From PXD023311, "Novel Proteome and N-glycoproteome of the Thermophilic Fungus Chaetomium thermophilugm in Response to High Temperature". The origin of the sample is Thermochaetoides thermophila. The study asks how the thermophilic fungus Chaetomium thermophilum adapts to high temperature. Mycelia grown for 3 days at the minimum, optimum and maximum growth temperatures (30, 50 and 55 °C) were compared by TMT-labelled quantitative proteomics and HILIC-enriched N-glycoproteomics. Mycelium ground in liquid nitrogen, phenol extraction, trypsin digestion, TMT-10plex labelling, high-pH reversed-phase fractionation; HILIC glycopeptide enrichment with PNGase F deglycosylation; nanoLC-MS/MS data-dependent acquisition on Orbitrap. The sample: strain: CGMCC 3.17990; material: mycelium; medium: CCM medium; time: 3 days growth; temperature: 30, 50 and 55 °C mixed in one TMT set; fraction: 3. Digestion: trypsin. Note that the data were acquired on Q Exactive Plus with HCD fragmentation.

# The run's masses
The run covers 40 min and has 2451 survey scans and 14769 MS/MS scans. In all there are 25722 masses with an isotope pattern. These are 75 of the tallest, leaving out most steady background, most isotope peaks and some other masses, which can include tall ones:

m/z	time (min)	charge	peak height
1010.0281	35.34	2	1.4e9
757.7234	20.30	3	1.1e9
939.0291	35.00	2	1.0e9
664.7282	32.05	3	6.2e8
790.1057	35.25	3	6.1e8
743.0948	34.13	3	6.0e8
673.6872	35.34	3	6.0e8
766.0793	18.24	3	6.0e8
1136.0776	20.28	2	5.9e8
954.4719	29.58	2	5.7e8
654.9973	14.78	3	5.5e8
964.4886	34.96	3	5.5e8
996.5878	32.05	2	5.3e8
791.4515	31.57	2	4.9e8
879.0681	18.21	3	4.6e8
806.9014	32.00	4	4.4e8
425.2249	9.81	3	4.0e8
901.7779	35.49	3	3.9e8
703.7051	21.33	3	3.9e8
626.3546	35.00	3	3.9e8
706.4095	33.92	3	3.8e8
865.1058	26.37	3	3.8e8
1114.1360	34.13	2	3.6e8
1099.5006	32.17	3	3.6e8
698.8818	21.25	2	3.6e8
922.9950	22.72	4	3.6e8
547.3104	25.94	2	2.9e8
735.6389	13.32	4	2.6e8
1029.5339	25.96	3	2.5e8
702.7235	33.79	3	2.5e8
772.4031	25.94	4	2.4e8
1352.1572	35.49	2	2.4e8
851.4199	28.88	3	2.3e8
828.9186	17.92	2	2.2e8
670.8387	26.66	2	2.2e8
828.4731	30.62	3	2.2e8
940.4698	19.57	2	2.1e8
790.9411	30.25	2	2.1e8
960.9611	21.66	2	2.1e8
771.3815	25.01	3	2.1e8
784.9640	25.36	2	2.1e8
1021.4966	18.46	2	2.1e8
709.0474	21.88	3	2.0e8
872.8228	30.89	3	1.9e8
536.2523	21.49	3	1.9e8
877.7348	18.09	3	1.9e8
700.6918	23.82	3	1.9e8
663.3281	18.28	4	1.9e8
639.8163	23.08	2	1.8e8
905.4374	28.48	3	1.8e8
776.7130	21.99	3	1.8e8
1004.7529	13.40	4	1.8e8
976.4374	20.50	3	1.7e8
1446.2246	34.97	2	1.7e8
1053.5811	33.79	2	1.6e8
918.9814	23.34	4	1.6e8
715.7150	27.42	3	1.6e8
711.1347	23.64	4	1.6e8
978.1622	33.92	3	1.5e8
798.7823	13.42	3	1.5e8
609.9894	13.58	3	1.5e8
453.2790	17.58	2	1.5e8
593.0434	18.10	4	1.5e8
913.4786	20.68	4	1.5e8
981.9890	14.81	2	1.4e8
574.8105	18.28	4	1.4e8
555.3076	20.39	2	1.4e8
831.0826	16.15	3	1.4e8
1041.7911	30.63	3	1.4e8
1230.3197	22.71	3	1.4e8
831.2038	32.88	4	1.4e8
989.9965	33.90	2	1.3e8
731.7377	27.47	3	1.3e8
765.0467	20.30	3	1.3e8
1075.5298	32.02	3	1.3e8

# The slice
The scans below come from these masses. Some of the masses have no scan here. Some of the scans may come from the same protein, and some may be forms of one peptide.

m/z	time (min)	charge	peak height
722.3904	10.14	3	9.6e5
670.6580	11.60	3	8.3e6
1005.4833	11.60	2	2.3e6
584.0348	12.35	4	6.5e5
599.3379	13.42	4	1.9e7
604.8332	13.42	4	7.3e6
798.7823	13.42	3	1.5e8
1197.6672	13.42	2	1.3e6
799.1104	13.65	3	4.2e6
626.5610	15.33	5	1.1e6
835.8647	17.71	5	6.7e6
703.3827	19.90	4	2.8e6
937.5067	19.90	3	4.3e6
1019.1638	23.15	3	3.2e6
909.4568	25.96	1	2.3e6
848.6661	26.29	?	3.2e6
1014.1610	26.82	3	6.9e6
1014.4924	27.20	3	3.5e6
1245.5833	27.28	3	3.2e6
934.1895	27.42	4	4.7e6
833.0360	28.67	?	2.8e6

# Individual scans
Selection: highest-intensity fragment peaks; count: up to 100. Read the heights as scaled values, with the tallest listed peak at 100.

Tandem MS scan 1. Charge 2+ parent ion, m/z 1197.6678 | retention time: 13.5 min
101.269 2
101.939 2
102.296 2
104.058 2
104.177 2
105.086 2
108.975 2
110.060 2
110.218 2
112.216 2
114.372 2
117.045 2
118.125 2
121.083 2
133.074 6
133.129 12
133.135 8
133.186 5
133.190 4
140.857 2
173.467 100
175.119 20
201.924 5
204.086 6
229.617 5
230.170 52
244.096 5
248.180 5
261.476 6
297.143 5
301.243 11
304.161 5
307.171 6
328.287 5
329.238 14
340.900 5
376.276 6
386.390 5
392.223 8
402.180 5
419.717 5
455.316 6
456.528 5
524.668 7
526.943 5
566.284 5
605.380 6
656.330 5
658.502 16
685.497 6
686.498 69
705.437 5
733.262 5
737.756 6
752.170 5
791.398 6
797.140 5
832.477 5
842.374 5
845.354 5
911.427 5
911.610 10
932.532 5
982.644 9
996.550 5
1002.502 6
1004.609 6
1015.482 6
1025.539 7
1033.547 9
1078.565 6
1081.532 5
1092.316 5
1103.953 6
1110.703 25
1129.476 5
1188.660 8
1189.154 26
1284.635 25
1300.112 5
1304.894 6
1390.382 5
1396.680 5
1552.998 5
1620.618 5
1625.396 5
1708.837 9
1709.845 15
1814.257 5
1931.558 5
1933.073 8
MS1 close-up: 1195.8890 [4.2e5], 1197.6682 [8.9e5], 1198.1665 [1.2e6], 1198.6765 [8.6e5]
Leading candidate: [TMT6plex]-VK[TMT6plex]PQAQPGQQQSQQVER [high]
Protein: D-arabinitol dehydrogenase-like protein (CTHT_0013330, G0S1E7, Chaetomium thermophilum)
Peak annotations: y1 (175.12), intact tag (230.17), a1 (301.24), y2 (304.16), b1 (329.24), a2 (658.50), b2 (686.50), b4 (911.61), b13^2 (932.53), b5 (982.64), b14^2 (996.55), y8 (1002.50), y16^2 (1033.55), b6 (1110.70), p-18^2 (1188.66), p-17^2 (1189.15), y11 (1284.64), y15 (1708.84), y15 13C (1709.85)

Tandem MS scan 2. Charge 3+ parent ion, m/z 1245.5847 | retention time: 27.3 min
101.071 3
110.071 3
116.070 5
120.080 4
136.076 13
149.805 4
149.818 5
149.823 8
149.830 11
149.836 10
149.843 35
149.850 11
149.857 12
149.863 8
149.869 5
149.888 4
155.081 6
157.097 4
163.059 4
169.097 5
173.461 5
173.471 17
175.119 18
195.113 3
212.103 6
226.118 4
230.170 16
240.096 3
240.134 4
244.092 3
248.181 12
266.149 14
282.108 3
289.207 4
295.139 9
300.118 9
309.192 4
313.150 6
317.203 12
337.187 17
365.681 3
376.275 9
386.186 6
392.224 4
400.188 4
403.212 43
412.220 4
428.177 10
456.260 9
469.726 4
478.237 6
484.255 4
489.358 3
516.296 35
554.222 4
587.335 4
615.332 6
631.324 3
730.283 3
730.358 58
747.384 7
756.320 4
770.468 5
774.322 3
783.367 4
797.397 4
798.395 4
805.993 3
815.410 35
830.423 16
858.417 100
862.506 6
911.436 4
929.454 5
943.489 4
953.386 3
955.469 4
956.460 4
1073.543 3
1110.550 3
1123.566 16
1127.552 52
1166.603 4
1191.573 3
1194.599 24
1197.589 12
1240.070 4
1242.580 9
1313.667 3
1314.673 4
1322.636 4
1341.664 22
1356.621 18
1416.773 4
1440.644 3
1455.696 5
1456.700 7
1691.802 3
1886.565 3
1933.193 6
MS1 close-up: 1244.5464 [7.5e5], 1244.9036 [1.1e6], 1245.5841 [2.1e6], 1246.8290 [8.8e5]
Leading candidate: [TMT6plex]-SPSNDQPPAAFPSDQGSTTYVNDPTNPSDIPMR picked at isotope +2 [fairly high]
Protein: PH-response regulator protein palI/RIM9 (CTHT_0012140, G0S129, Chaetomium thermophilum)
Peak annotations: immonium Q (101.07), immonium F (120.08), immonium Y (136.08), internal-PA (169.10), y1 (175.12), internal-PP (195.11), internal-NP (212.10), internal-QP (226.12), intact tag (230.17), internal-PAA (240.13), internal-DQ (244.09), internal-PPA (266.15), internal-PSD-18 (282.11), a1 (289.21), internal-PTN-18 (295.14), internal-PSD (300.12), internal-PTN (313.15), b1 (317.20), internal-PPAA (337.19), y3-17 (386.19), y3 (403.21), internal-PSDQ (428.18), internal-PPAAF (484.26), y4 (516.30), a4 (587.34), b4 (615.33), y5 (631.32), b5 (730.36), y7-18 (797.40), y7-18 13C (798.40), y7 (815.41), a6 (830.42), b6 (858.42), y8-18 (911.44), y8 (929.45), b7 (955.47), b9 (1123.57), y10 (1127.55), a10 (1166.60), b10 (1194.60), y11 (1242.58), a11 (1313.67), a11 13C (1314.67), b11 (1341.66), y12 (1356.62), y13 (1455.70), y13 13C (1456.70)

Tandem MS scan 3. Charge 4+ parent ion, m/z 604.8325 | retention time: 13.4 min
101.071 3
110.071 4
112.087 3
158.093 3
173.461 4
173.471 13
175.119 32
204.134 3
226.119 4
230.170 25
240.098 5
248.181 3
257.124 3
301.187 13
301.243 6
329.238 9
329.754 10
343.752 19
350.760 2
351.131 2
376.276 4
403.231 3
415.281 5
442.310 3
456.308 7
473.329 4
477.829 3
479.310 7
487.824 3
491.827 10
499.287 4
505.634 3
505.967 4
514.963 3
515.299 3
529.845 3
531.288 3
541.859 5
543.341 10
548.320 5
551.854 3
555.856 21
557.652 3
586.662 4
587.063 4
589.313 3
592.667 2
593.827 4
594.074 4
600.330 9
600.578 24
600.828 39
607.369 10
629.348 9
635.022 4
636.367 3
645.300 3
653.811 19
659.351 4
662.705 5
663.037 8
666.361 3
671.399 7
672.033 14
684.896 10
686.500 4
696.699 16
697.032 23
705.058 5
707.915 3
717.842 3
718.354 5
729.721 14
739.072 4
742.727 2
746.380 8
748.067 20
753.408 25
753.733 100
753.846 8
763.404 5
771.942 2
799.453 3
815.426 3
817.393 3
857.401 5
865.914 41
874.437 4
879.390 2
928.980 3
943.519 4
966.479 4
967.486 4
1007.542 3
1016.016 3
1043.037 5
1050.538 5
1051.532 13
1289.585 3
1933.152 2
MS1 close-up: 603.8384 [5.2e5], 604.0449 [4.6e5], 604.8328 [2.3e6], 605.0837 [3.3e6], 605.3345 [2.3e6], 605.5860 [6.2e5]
Leading candidate: no reliable match

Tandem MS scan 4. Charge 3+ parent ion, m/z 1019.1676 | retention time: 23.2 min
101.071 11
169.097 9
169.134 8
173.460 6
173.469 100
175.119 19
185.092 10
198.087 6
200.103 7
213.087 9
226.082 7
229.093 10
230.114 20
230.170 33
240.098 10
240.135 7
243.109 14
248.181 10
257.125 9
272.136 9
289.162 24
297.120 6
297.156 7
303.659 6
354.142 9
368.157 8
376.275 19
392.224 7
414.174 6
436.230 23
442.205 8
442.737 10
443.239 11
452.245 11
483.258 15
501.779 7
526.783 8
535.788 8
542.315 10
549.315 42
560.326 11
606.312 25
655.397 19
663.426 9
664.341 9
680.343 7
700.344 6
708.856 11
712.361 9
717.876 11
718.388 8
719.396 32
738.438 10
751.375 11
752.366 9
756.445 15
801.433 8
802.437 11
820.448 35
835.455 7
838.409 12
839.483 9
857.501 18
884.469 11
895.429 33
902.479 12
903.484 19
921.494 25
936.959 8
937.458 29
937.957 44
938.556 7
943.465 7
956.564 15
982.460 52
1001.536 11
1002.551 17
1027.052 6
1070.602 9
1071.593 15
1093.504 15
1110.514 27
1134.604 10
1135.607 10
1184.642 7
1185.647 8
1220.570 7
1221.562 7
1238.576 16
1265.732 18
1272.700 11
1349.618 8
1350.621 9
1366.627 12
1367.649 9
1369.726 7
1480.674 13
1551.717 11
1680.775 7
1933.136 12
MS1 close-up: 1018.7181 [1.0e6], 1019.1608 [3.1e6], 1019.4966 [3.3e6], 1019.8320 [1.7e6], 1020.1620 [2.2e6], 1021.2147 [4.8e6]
Leading candidate: [TMT6plex]-M[Oxidation]TQLTTVNNQGAANQQQSGSSDLFNR [high]
Protein: Uncharacterized protein (CTHT_0062650, G0SE67, Chaetomium thermophilum)
Peak annotations: immonium Q (101.07), y1 (175.12), internal-GAA (200.10), intact tag (230.17), internal-QGA (257.13), y2-17 (272.14), y2 (289.16), internal-NNQG (414.17), y3 (436.23), internal-ANQQ (442.21), b3-64 (542.32), y4 (549.32), b3 (606.31), b4-64 (655.40), y5 (664.34), b4 (719.40), y6 (751.38), b5-64 (756.45), b5-18 (802.44), b5 (820.45), y7 (838.41), y8 (895.43), b6-18 (903.48), b6 (921.49), b7-64 (956.56), y9 (982.46), b7-18 (1002.55), b8-64 (1070.60), y10 (1110.51), b8 (1134.60), b8 13C (1135.61), b9-64 (1184.64), b9-64 13C (1185.65), y11-18 (1220.57), y11-17 (1221.56), y11 (1238.58), y12-17 (1349.62), y12-17 13C (1350.62), y12 (1366.63), b11-64 (1369.73), y13 (1480.67), y14 (1551.72)

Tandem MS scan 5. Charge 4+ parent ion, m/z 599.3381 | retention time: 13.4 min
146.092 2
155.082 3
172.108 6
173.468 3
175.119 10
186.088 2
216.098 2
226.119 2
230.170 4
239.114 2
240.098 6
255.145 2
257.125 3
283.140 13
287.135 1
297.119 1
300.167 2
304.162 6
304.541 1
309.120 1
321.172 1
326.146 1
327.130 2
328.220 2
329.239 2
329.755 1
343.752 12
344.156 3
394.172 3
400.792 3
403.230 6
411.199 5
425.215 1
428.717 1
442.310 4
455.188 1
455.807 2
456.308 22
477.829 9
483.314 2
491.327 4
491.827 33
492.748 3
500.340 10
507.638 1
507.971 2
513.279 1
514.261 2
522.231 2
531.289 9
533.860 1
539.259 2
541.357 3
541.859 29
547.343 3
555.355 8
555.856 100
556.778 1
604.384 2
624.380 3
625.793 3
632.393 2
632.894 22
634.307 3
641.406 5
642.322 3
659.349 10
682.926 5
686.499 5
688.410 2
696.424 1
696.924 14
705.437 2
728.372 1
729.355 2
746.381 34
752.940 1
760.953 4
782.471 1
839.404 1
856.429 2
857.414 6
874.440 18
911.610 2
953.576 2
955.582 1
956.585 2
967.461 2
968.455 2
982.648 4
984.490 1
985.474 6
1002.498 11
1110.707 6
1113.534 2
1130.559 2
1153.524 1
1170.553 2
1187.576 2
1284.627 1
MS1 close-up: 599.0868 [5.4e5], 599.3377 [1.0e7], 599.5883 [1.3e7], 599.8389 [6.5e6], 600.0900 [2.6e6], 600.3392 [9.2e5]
The same neutral mass as scan 1, at another charge and at about the same time. Shared peaks include scan 1's b2, b4, b5, b6, y1, y2, y8 and y11.
Leading candidate: [TMT6plex]-VK[TMT6plex]PQAQPGQQQSQQVER [high]
Protein: D-arabinitol dehydrogenase-like protein (CTHT_0013330, G0S1E7, Chaetomium thermophilum)
Peak annotations: internal-PG (155.08), y1 (175.12), internal-GQ (186.09), internal-QS (216.10), internal-PQ (226.12), intact tag (230.17), internal-QQ (257.13), internal-QPG (283.14), y2-17 (287.14), y2 (304.16), y5-18^2 (321.17), internal-QQS-18 (326.15), b1 (329.24), b2^2 (343.75), internal-QQS (344.16), y3 (403.23), internal-QPGQ (411.20), internal-PQAQ (425.22), y7-18^2 (428.72), b4^2 (456.31), b5-17^2 (483.31), b5^2 (491.83), y8-18^2 (492.75), y4-18 (513.28), y4-17 (514.26), y4 (531.29), internal-PGQQQ (539.26), b6-17^2 (547.34), b6^2 (555.86), y9-18^2 (556.78), b7^2 (604.38), b8-17^2 (624.38), b8^2 (632.89), y11-17^2 (634.31), y5-17 (642.32), y5 (659.35), b2 (686.50), b9-17^2 (688.41), b9^2 (696.92), y6-18 (728.37), y6-17 (729.36), y6 (746.38), b10^2 (760.95), y7-18 (856.43), y7-17 (857.41), y7 (874.44), b4 (911.61), b5 (982.65), y8-18 (984.49), y8-17 (985.47), y8 (1002.50), b6 (1110.71), y9-17 (1113.53), y9 (1130.56), y10-17 (1170.55), y10 (1187.58), y11 (1284.63)

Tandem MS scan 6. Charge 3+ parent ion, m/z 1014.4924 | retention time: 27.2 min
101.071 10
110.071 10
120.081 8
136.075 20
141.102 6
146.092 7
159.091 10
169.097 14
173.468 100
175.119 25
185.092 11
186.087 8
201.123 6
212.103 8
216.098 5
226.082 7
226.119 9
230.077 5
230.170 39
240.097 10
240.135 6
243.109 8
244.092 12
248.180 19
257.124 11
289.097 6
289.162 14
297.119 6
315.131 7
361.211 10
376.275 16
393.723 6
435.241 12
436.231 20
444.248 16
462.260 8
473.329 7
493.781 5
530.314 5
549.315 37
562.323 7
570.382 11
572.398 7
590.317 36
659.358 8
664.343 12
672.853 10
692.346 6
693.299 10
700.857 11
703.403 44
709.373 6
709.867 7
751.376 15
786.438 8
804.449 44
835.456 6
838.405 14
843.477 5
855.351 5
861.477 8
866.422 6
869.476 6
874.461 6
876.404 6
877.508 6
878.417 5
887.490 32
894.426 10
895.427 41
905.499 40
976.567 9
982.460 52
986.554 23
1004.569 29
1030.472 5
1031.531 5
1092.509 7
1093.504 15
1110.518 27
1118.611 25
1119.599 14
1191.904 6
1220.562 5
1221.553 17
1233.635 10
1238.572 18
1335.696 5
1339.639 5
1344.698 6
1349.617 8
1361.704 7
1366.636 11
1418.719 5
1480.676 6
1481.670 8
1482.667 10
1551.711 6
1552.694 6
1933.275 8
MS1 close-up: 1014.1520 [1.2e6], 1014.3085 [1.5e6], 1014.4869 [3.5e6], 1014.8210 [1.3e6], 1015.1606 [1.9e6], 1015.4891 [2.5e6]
Leading candidate: [TMT6plex]-MTQLTTVNN[Deamidated]QGAANQQQSGSSDLFNR picked at isotope +1 [fairly high]
Protein: Uncharacterized protein (CTHT_0062650, G0SE67, Chaetomium thermophilum)
Peak annotations: immonium Q (101.07), immonium F (120.08), y1 (175.12), internal-QG (186.09), internal-TV (201.12), internal-QS (216.10), internal-NN[Deamidated] (230.08), intact tag (230.17), internal-NQ (243.11), internal-N[Deamidated]Q (244.09), internal-QQ (257.12), y2 (289.16), b1 (361.21), y3 (436.23), b2-18 (444.25), b2 (462.26), y4 (549.32), a3 (562.32), b3 (590.32), y5 (664.34), b4 (703.40), y6 (751.38), b5-18 (786.44), b5 (804.45), y7 (838.41), a6 (877.51), b6-18 (887.49), y8 (895.43), b6 (905.50), a7 (976.57), y9 (982.46), b7-18 (986.55), b7 (1004.57), y10-18 (1092.51), y10-18 13C (1093.50), y10 (1110.52), b8 (1118.61), y11-18 (1220.56), y11-17 (1221.55), b9 (1233.64), y11 (1238.57), y12-17 (1349.62), b10 (1361.70), y12 (1366.64), b11 (1418.72), y13 (1480.68), y13 13C (1481.67), y13 13C2 (1482.67), y14 (1551.71)

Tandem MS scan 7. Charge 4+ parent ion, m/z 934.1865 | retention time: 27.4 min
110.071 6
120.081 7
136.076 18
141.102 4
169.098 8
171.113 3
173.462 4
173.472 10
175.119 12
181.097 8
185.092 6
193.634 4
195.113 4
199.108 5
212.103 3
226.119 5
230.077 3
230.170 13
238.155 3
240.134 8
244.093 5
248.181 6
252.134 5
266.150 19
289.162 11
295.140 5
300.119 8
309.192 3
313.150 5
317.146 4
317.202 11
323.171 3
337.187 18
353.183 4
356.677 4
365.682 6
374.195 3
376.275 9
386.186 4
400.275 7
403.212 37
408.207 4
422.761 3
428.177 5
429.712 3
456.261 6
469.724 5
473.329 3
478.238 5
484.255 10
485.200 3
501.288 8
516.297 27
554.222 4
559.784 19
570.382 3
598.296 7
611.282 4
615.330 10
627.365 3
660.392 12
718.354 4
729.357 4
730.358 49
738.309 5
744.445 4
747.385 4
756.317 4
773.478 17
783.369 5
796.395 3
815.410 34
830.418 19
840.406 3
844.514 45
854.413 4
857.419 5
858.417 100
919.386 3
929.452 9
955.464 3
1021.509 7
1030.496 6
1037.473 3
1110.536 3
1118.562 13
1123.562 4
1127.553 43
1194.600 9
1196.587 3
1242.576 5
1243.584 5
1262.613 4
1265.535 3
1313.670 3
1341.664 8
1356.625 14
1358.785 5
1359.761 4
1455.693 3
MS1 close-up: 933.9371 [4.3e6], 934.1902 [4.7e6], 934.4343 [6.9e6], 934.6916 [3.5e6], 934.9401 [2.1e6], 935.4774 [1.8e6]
Leading candidate: [TMT6plex]-SPSNDQPPAAFPSDQGSTTYVNDPTNPSDIPMR picked at isotope +1 [fairly high]; alternatively [TMT6plex]-SPSNDQPPAAFPSDQ[Deamidated]GSTTYVNDPTNPSDIPMR [very low]
Deamidation and a 13C precursor both add about 1 Da.
Protein: PH-response regulator protein palI/RIM9 (CTHT_0012140, G0S129, Chaetomium thermophilum)
Peak annotations (top candidate): immonium F (120.08), immonium Y (136.08), internal-PA-28 (141.10), internal-PA (169.10), internal-PT-28 (171.11), y1 (175.12), internal-PT-18 (181.10), internal-PS (185.09), internal-PP (195.11), internal-PT (199.11), internal-NP (212.10), internal-QP (226.12), internal-ND (230.08), intact tag (230.17), internal-PAA (240.13), internal-DQ (244.09), internal-PPA (266.15), internal-PTN-18 (295.14), internal-PSD (300.12), internal-PTN (313.15), b1 (317.20), internal-QPP (323.17), internal-PPAA (337.19), y3-17 (386.19), y3 (403.21), y7^2 (408.21), internal-PSDQ (428.18), internal-PPAAF (484.26), internal-PSDQG (485.20), b3 (501.29), y4 (516.30), b4 (615.33), y6 (718.35), b5 (730.36), y7 (815.41), a6 (830.42), b6-18 (840.41), b6 (858.42), y8 (929.45), b7 (955.46), y9 (1030.50), y10-17 (1110.54), b9 (1123.56), y10 (1127.55), b10 (1194.60), y11 (1242.58), y11 13C (1243.58), a11 (1313.67), b11 (1341.66), y12 (1356.63), y13 (1455.69)

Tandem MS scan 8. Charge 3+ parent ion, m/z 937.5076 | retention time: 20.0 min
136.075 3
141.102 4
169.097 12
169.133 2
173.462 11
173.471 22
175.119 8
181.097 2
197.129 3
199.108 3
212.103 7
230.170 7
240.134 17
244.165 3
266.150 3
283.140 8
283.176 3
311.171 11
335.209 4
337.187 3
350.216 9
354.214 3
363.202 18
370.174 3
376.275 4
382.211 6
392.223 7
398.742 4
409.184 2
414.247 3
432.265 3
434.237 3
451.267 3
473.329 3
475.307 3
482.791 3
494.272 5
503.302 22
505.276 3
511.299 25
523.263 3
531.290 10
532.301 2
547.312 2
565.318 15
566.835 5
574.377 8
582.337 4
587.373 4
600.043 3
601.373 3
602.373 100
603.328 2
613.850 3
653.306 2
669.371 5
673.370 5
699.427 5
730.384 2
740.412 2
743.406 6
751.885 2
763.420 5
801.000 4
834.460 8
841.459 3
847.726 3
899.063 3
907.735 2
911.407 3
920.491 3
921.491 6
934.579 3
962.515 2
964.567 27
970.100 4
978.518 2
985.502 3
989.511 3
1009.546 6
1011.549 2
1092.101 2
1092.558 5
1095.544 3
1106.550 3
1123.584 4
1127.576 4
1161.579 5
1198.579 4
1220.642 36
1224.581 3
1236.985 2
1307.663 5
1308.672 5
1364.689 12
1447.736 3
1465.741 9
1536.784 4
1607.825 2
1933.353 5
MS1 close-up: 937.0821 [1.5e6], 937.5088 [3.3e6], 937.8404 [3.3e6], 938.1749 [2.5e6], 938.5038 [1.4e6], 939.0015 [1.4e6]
Leading candidate: [TMT6plex]-TTAVPPPAPAAAATGSPNAPTASAPPAAR [high]
Protein: Uncharacterized protein (CTHT_0023170, G0S4Q6, Chaetomium thermophilum)
Peak annotations: internal-PA-28 (141.10), internal-PA (169.10), internal-VP-28 (169.13), y1 (175.12), internal-PT-18 (181.10), internal-VP (197.13), internal-PT (199.11), internal-PN (212.10), intact tag (230.17), internal-APA (240.13), internal-PPA (266.15), internal-PNA (283.14), internal-APAA (311.17), internal-PAPA (337.19), internal-PPPA (363.20), internal-SPNA (370.17), internal-PAAAA (382.21), y4 (414.25), b2 (432.27), a3 (475.31), y5-17 (494.27), b3 (503.30), y11^2 (505.28), y5 (511.30), internal-PPPAPA (531.29), y6-17 (565.32), a4 (574.38), y6 (582.34), b4 (602.37), y7 (669.37), b5 (699.43), y8 (740.41), y9 (841.46), y10-18 (920.49), y10-17 (921.49), b8 (964.57), y11 (1009.55), y12-17 (1106.55), y12 (1123.58), y13 (1220.64), y14 (1307.66), y14 13C (1308.67), y15 (1364.69), y16-18 (1447.74), y16 (1465.74), y17 (1536.78), y18 (1607.83)

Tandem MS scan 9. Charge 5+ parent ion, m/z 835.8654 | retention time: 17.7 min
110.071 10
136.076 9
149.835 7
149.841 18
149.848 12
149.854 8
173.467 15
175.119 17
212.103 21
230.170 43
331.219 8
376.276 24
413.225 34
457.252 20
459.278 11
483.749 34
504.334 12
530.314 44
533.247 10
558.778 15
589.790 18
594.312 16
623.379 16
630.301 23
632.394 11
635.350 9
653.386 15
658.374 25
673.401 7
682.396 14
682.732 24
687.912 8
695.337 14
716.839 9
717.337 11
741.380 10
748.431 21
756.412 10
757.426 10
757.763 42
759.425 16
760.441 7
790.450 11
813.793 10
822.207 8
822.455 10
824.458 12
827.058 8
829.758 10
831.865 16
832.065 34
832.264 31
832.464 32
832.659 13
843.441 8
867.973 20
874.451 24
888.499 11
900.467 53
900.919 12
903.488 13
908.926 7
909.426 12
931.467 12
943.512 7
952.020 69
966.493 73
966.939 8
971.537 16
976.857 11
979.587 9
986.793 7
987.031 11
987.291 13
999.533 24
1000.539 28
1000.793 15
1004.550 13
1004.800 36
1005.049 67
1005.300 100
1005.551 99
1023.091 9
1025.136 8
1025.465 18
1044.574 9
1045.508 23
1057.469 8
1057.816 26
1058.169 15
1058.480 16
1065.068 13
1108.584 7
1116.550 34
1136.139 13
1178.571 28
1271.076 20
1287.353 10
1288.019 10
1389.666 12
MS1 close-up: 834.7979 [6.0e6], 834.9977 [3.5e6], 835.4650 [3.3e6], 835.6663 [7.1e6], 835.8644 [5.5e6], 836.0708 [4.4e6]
Leading candidate: [TMT6plex]-TEVTVEK[TMT6plex]PK[TMT6plex]EESPEPASGSEK[TMT6plex]EQQQQK[TMT6plex] picked at isotope +2 [high]
Protein: Chitin biosynthesis protein (CTHT_0012620, G0S177, Chaetomium thermophilum)
Peak annotations: intact tag (230.17), b1 (331.22), y1 (376.28), y2 (504.33), b7^2 (623.38), y3 (632.39), b11^3 (653.39), b12^3 (682.40), b12^3 13C (682.73), y7^2 (687.91), b14^3 (757.76), b16^3 (813.79), y10^2 (824.46), p-18^5 (831.87), p-17^5 (832.07), p-17^5 13C (832.26), p-17^5 13C2 (832.46), p-17^5 13C3 (832.66), y11^2 (867.97), y12^2 (903.49), y13-17^2 (943.51), y13^2 (952.02), y20^3 (976.86), b12^2 (1023.09), y15^2 (1065.07), y16^2 (1108.58), b14^2 (1136.14)

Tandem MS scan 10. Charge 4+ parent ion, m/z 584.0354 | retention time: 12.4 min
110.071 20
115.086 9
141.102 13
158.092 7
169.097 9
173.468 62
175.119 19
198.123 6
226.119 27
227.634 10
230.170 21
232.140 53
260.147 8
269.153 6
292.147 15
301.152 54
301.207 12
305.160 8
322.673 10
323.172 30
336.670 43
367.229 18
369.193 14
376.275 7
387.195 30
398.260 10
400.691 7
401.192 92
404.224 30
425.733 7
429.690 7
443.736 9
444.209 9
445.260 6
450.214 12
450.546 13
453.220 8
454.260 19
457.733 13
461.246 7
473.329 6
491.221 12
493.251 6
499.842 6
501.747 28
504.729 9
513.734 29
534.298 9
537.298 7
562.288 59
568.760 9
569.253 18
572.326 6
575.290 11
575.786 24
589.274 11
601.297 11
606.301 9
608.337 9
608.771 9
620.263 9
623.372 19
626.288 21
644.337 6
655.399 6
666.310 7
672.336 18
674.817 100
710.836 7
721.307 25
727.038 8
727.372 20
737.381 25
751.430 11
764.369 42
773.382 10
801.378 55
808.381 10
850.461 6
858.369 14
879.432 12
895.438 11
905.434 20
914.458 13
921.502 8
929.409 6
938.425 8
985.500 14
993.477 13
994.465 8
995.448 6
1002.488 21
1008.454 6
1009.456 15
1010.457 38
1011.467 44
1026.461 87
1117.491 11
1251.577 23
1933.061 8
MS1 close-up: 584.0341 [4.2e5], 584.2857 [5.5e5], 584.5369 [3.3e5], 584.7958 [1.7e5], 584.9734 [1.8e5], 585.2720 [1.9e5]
Leading candidate: [TMT6plex]-HSM[Oxidation]AEIAPPQPAHTEGSDGR [high]
Protein: non-specific serine/threonine protein kinase (CTHT_0041130, G0SA62, Chaetomium thermophilum)
Peak annotations: immonium H (110.07), internal-AP-28 (141.10), y1-17 (158.09), internal-AP (169.10), y1 (175.12), internal-PQ-28 (198.12), internal-PQ (226.12), b2^2 (227.63), intact tag (230.17), y2 (232.14), b3-18^2 (292.15), b3^2 (301.15), internal-PPQ (323.17), b4^2 (336.67), b1 (367.23), b5^2 (401.19), y8^2 (429.69), y13^3 (450.21), y13^3 13C (450.55), b2 (454.26), b6^2 (457.73), y5 (491.22), b7^2 (493.25), y10-18^2 (504.73), y10^2 (513.73), b3-64 (537.30), y11-18^2 (568.76), y11-17^2 (569.25), b3 (601.30), b4-64 (608.34), y6 (620.26), y12^2 (626.29), a4 (644.34), b4 (672.34), y13^2 (674.82), y7 (721.31), b5-64 (737.38), a5 (773.38), b5 (801.38), b6-64 (850.46), y8 (858.37), b6 (914.46), b7-64 (921.50), y9 (929.41), b7 (985.50), y10-18 (1008.45), y10 (1026.46), y12 (1251.58)

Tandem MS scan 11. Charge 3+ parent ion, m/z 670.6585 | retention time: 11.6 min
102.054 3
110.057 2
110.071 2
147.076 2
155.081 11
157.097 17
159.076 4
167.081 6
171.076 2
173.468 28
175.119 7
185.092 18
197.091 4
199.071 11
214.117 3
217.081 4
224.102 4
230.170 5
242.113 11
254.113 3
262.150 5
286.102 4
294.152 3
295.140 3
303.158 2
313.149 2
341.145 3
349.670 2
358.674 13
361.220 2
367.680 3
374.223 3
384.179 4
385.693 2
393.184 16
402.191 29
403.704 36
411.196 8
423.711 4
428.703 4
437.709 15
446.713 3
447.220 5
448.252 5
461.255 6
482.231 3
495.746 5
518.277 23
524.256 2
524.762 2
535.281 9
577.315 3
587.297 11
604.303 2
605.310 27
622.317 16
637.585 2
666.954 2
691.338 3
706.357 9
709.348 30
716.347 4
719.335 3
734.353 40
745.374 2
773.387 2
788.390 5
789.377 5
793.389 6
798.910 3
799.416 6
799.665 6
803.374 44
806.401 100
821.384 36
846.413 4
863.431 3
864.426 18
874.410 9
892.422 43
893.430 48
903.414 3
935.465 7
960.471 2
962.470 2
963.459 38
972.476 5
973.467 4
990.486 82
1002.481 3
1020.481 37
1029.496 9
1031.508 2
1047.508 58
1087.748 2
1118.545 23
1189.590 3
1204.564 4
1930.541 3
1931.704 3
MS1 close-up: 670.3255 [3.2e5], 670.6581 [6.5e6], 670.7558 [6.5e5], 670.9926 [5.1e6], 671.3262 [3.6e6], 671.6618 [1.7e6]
Leading candidate: [TMT6plex]-GSSGSESAAGPSPSSSSVSR [high]
Protein: Fe2OG dioxygenase domain-containing protein (CTHT_0024140, G0S5A7, Chaetomium thermophilum)
Peak annotations: immonium E (102.05), internal-GP (155.08), internal-PS-28 (157.10), internal-SA (159.08), internal-PS-18 (167.08), y1 (175.12), internal-PS (185.09), internal-SE-18 (199.07), internal-SE (217.08), internal-GPS-18 (224.10), intact tag (230.17), internal-GPS (242.11), y2 (262.15), internal-AGPS (313.15), y3 (361.22), b2 (374.22), y8^2 (403.70), y9^2 (447.22), y4 (448.25), b3 (461.26), y10^2 (495.75), b4 (518.28), y11^2 (524.26), y11^2 13C (524.76), y5 (535.28), a5 (577.32), b5-18 (587.30), y6-18 (604.30), b5 (605.31), y6 (622.32), y7-18 (691.34), a6 (706.36), y7 (709.35), b6-18 (716.35), b6 (734.35), y8-18 (788.39), y8-17 (789.38), a7 (793.39), b7-18 (803.37), y8 (806.40), b7 (821.38), a8 (864.43), b8-18 (874.41), b8 (892.42), y9 (893.43), a9 (935.47), b9 (963.46), y10-18 (972.48), y10-17 (973.47), y10 (990.49), b10 (1020.48), y11-18 (1029.50), y11 (1047.51), y12 (1118.55), y13 (1189.59), b12 (1204.56)

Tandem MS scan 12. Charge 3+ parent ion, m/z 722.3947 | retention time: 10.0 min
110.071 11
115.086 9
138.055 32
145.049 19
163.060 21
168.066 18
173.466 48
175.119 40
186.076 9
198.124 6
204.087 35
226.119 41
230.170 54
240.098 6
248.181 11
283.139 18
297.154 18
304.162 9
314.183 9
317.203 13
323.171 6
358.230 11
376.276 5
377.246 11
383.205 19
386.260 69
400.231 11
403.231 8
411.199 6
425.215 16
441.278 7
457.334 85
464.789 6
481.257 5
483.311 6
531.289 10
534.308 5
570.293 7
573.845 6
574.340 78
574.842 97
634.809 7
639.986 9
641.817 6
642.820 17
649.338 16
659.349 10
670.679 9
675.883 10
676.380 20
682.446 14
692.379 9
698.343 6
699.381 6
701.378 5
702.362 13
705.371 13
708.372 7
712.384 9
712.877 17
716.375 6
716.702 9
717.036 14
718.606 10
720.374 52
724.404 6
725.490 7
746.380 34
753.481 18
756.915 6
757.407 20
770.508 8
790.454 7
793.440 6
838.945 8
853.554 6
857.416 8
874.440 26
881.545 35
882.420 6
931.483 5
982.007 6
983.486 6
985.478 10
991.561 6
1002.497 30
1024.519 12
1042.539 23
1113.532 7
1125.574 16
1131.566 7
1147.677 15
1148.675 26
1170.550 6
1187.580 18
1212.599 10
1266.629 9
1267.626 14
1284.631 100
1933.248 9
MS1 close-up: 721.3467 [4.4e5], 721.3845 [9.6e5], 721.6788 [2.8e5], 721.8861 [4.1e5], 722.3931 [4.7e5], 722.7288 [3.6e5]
Relative to scan 1, this peptide measures about 229.16 Da lighter. Shared peaks include that scan's y1, y2, y8 and y11. Shifted by that mass: scan 1's b2 to 457.33, b4 to 682.45, b5 to 753.48, b6 to 881.55.
Leading candidate: VK[TMT6plex]PQAQPGQQQSQQVER [high]
Protein: D-arabinitol dehydrogenase-like protein (CTHT_0013330, G0S1E7, Chaetomium thermophilum)
Peak annotations: y1 (175.12), intact tag (230.17), internal-QPG (283.14), internal-PQA (297.15), y2 (304.16), b5^2 (377.25), y3 (403.23), internal-QPGQ (411.20), internal-PQAQ (425.22), b6^2 (441.28), b2 (457.33), y4 (531.29), y11^2 (642.82), y5 (659.35), b4 (682.45), y12-17^2 (698.34), a5 (725.49), y6 (746.38), b5 (753.48), y7-17 (857.42), y7 (874.44), b6 (881.55), y8-17 (985.48), y8 (1002.50), y9-17 (1113.53), y10-17 (1170.55), y10 (1187.58), y11-18 (1266.63), y11 (1284.63)

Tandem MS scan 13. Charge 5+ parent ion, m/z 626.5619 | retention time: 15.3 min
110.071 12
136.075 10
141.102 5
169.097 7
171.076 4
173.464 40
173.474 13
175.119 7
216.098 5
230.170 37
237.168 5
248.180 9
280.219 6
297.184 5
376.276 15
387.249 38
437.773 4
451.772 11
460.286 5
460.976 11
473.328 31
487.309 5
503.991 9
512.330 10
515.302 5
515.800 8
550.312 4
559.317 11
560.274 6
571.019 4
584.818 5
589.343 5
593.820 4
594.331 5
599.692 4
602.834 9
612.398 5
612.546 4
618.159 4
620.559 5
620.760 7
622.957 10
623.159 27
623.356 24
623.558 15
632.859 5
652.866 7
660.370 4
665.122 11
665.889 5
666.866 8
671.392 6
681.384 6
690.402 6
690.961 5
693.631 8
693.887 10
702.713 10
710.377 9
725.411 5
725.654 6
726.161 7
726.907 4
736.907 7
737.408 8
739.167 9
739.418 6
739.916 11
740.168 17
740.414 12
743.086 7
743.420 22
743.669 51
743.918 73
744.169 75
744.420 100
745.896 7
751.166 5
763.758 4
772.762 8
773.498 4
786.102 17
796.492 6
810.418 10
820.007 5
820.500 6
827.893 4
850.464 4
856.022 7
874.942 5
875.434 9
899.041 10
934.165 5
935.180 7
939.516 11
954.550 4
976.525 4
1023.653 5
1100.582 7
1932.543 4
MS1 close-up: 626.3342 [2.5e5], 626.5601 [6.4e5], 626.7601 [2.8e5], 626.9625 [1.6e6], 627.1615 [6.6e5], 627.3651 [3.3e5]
Leading candidate: [TMT6plex]-K[TMT6plex]ADEQSSQSAEEK[TMT6plex]PLPSRPK[TMT6plex] [high]
Protein: Chitin biosynthesis protein (CTHT_0012620, G0S177, Chaetomium thermophilum)
Peak annotations: intact tag (230.17), y2^2 (237.17), y1 (376.28), b3^2 (387.25), b4^2 (451.77), y8^3 (460.98), y2 (473.33), y9^3 (503.99), y7^2 (512.33), b5^2 (515.80), b6-18^2 (550.31), b6^2 (559.32), y12^3 (599.69), b7^2 (602.83), y3-17 (612.40), p-18^5 (622.96), p-17^5 (623.16), p-17^5 13C (623.36), p-17^5 13C2 (623.56), b8^2 (666.87), y14^3 (671.39), y8^2 (690.96), b13^3 (702.71), b9^2 (710.38), y16^3 (743.09), b10^2 (745.90), b15^3 (772.76), b3 (773.50), y17^3 (786.10), y5-17 (796.49), b11^2 (810.42), y10^2 (820.01), b12^2 (874.94), y12^2 (899.04), y13-17^2 (954.55), y7 (1023.65)

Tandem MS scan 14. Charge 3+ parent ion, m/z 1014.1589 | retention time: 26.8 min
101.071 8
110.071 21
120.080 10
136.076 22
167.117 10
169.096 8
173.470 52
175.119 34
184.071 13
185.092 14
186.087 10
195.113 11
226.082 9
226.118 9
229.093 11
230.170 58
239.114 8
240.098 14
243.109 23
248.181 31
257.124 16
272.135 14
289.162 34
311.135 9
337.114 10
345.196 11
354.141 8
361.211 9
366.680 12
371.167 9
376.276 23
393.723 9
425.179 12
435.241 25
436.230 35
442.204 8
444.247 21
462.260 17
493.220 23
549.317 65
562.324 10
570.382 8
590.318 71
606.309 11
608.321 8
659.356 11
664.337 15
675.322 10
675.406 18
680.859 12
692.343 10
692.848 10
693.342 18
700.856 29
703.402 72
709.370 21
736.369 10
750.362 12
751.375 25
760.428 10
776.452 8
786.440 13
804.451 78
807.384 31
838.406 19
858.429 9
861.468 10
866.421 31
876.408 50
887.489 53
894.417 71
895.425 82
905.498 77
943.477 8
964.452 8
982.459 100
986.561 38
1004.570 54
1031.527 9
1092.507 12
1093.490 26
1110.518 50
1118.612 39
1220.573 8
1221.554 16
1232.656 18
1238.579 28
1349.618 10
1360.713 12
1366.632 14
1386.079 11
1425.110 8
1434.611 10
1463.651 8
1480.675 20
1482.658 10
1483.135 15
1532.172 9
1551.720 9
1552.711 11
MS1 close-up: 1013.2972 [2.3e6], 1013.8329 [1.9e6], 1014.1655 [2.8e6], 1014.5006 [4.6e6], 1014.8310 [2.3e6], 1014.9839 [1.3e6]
Leading candidate: [TMT6plex]-MTQLTTVNNQGAANQQQSGSSDLFNR picked at isotope +1 [fairly high]
Protein: Uncharacterized protein (CTHT_0062650, G0SE67, Chaetomium thermophilum)
Peak annotations: immonium Q (101.07), immonium F (120.08), y1 (175.12), internal-QG (186.09), internal-NN (229.09), intact tag (230.17), internal-NQ (243.11), internal-QQ (257.12), y2-17 (272.14), y2 (289.16), b1 (361.21), internal-NQQ (371.17), y3 (436.23), internal-ANQQ (442.20), b2-18 (444.25), b2 (462.26), y4 (549.32), a3 (562.32), b3 (590.32), y5 (664.34), a4 (675.41), b4 (703.40), y6 (751.38), a5 (776.45), b5-18 (786.44), b5 (804.45), y7 (838.41), b6-18 (887.49), y8 (895.43), b6 (905.50), y9-18 (964.45), y9 (982.46), b7-18 (986.56), b7 (1004.57), y10-18 (1092.51), y10-17 (1093.49), y10 (1110.52), b8 (1118.61), y11-18 (1220.57), y11-17 (1221.55), b9 (1232.66), y11 (1238.58), y12-17 (1349.62), b10 (1360.71), y12 (1366.63), y13-17 (1463.65), y13 (1480.68), y14 (1551.72), y14 13C (1552.71)

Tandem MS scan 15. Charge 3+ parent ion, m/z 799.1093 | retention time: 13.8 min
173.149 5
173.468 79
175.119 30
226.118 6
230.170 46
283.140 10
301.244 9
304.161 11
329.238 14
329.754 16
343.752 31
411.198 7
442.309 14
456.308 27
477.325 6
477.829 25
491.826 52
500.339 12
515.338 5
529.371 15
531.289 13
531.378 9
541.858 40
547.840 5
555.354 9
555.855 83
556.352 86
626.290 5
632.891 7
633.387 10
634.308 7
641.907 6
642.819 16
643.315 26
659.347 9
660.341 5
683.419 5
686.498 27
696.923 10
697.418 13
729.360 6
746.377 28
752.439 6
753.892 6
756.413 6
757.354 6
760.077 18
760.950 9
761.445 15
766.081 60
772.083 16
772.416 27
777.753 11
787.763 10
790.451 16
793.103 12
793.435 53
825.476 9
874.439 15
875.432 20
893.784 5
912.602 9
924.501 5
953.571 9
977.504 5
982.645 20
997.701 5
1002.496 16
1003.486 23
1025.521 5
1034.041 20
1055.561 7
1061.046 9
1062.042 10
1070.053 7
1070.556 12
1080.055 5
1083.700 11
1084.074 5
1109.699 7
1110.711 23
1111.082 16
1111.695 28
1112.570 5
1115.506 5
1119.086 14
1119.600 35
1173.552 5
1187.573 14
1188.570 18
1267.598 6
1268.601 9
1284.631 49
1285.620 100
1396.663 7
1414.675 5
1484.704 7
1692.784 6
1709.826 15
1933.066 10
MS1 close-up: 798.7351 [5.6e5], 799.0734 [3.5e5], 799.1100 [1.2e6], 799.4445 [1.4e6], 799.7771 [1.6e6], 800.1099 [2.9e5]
Leading candidate: [TMT6plex]-VK[TMT6plex]PQAQ[Deamidated]PGQQQSQQVER [very low]; alternatively [TMT6plex]-VK[TMT6plex]PQAQPGQQ[Deamidated]QSQQVER [very low]; alternatively [TMT6plex]-VK[TMT6plex]PQAQPGQ[Deamidated]QQSQQVER [very low]; alternatively [TMT6plex]-VK[TMT6plex]PQAQPGQQQ[Deamidated]SQQVER [very low]
The peaks do not settle the modification site.
Protein: D-arabinitol dehydrogenase-like protein (CTHT_0013330, G0S1E7, Chaetomium thermophilum)
Peak annotations (top candidate): y1 (175.12), internal-PQ (226.12), intact tag (230.17), internal-PGQ (283.14), a1 (301.24), y2 (304.16), b1 (329.24), b2^2 (343.75), internal-PGQQ (411.20), b4^2 (456.31), b5^2 (491.83), y4 (531.29), b6-17^2 (547.84), b6^2 (556.35), internal-PGQQQS (626.29), b8^2 (633.39), y11-17^2 (634.31), y11^2 (642.82), y5 (659.35), b2 (686.50), b9^2 (697.42), y6-17 (729.36), y6 (746.38), b10-18^2 (752.44), b10^2 (761.45), p-18^3 (793.10), p-17^3 (793.44), b11^2 (825.48), y7 (874.44), b13-17^2 (924.50), b5 (982.65), y8 (1002.50), y16-17^2 (1025.52), y16^2 (1034.04), a6 (1083.70), b6 (1111.70), y10 (1187.57), y10 13C (1188.57), y11-17 (1267.60), y11-17 13C (1268.60), y11 (1284.63), y12-17 (1396.66), y13 (1484.70), y15-17 (1692.78), y15 (1709.83)

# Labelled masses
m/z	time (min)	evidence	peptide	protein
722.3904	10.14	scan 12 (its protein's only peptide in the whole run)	VK[TMT6plex]PQAQPGQQQSQQVER	D-arabinitol dehydrogenase-like protein (G0S1E7) (rests on one peptide)
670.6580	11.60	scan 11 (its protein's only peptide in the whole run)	[TMT6plex]-GSSGSESAAGPSPSSSSVSR	Fe2OG dioxygenase domain-containing protein (G0S5A7) (rests on one peptide)
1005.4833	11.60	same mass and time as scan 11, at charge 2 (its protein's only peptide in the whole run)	[TMT6plex]-GSSGSESAAGPSPSSSSVSR	Fe2OG dioxygenase domain-containing protein (G0S5A7) (rests on one peptide)
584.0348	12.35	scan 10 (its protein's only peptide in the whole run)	[TMT6plex]-HSM[Oxidation]AEIAPPQPAHTEGSDGR	non-specific serine/threonine protein kinase (G0SA62) (rests on one peptide)
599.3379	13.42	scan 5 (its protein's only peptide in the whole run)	[TMT6plex]-VK[TMT6plex]PQAQPGQQQSQQVER	D-arabinitol dehydrogenase-like protein (G0S1E7) (rests on one peptide)
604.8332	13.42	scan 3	unknown	-
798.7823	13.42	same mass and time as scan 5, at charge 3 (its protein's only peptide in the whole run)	[TMT6plex]-VK[TMT6plex]PQAQPGQQQSQQVER	D-arabinitol dehydrogenase-like protein (G0S1E7) (rests on one peptide)
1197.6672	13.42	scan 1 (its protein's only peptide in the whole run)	[TMT6plex]-VK[TMT6plex]PQAQPGQQQSQQVER	D-arabinitol dehydrogenase-like protein (G0S1E7) (rests on one peptide)
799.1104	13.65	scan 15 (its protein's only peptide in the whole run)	[TMT6plex]-VK[TMT6plex]PQAQ[Deamidated]PGQQQSQQVER (site uncertain)	D-arabinitol dehydrogenase-like protein (G0S1E7) (rests on one peptide)
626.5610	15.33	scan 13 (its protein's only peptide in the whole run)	[TMT6plex]-K[TMT6plex]ADEQSSQSAEEK[TMT6plex]PLPSRPK[TMT6plex]	Chitin biosynthesis protein (G0S177) (rests on one peptide)
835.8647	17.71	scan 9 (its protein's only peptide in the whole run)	[TMT6plex]-TEVTVEK[TMT6plex]PK[TMT6plex]EESPEPASGSEK[TMT6plex]EQQQQK[TMT6plex] picked at isotope +2	Chitin biosynthesis protein (G0S177) (rests on one peptide)
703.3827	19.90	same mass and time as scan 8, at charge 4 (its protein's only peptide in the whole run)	[TMT6plex]-TTAVPPPAPAAAATGSPNAPTASAPPAAR	Uncharacterized protein (G0S4Q6) (rests on one peptide)
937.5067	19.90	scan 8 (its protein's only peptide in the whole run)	[TMT6plex]-TTAVPPPAPAAAATGSPNAPTASAPPAAR	Uncharacterized protein (G0S4Q6) (rests on one peptide)
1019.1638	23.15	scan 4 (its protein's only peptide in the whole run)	[TMT6plex]-M[Oxidation]TQLTTVNNQGAANQQQSGSSDLFNR	Uncharacterized protein (G0SE67) (rests on one peptide)
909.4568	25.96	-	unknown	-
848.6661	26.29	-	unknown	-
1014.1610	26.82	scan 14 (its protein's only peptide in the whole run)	[TMT6plex]-MTQLTTVNNQGAANQQQSGSSDLFNR picked at isotope +1	Uncharacterized protein (G0SE67) (rests on one peptide)
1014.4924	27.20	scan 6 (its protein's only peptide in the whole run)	[TMT6plex]-MTQLTTVNN[Deamidated]QGAANQQQSGSSDLFNR picked at isotope +1	Uncharacterized protein (G0SE67) (rests on one peptide)
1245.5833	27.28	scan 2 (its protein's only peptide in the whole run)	[TMT6plex]-SPSNDQPPAAFPSDQGSTTYVNDPTNPSDIPMR picked at isotope +2	PH-response regulator protein palI/RIM9 (G0S129) (rests on one peptide)
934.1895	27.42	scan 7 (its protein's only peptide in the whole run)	[TMT6plex]-SPSNDQPPAAFPSDQGSTTYVNDPTNPSDIPMR picked at isotope +1	PH-response regulator protein palI/RIM9 (G0S129) (rests on one peptide)
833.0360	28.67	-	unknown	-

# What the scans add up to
- Scans 9 and 13: 2 peptides of Chitin biosynthesis protein (CTHT_0012620, G0S177, Chaetomium thermophilum). These scans cover residues 296-322 and 328-347 of its 399 residues.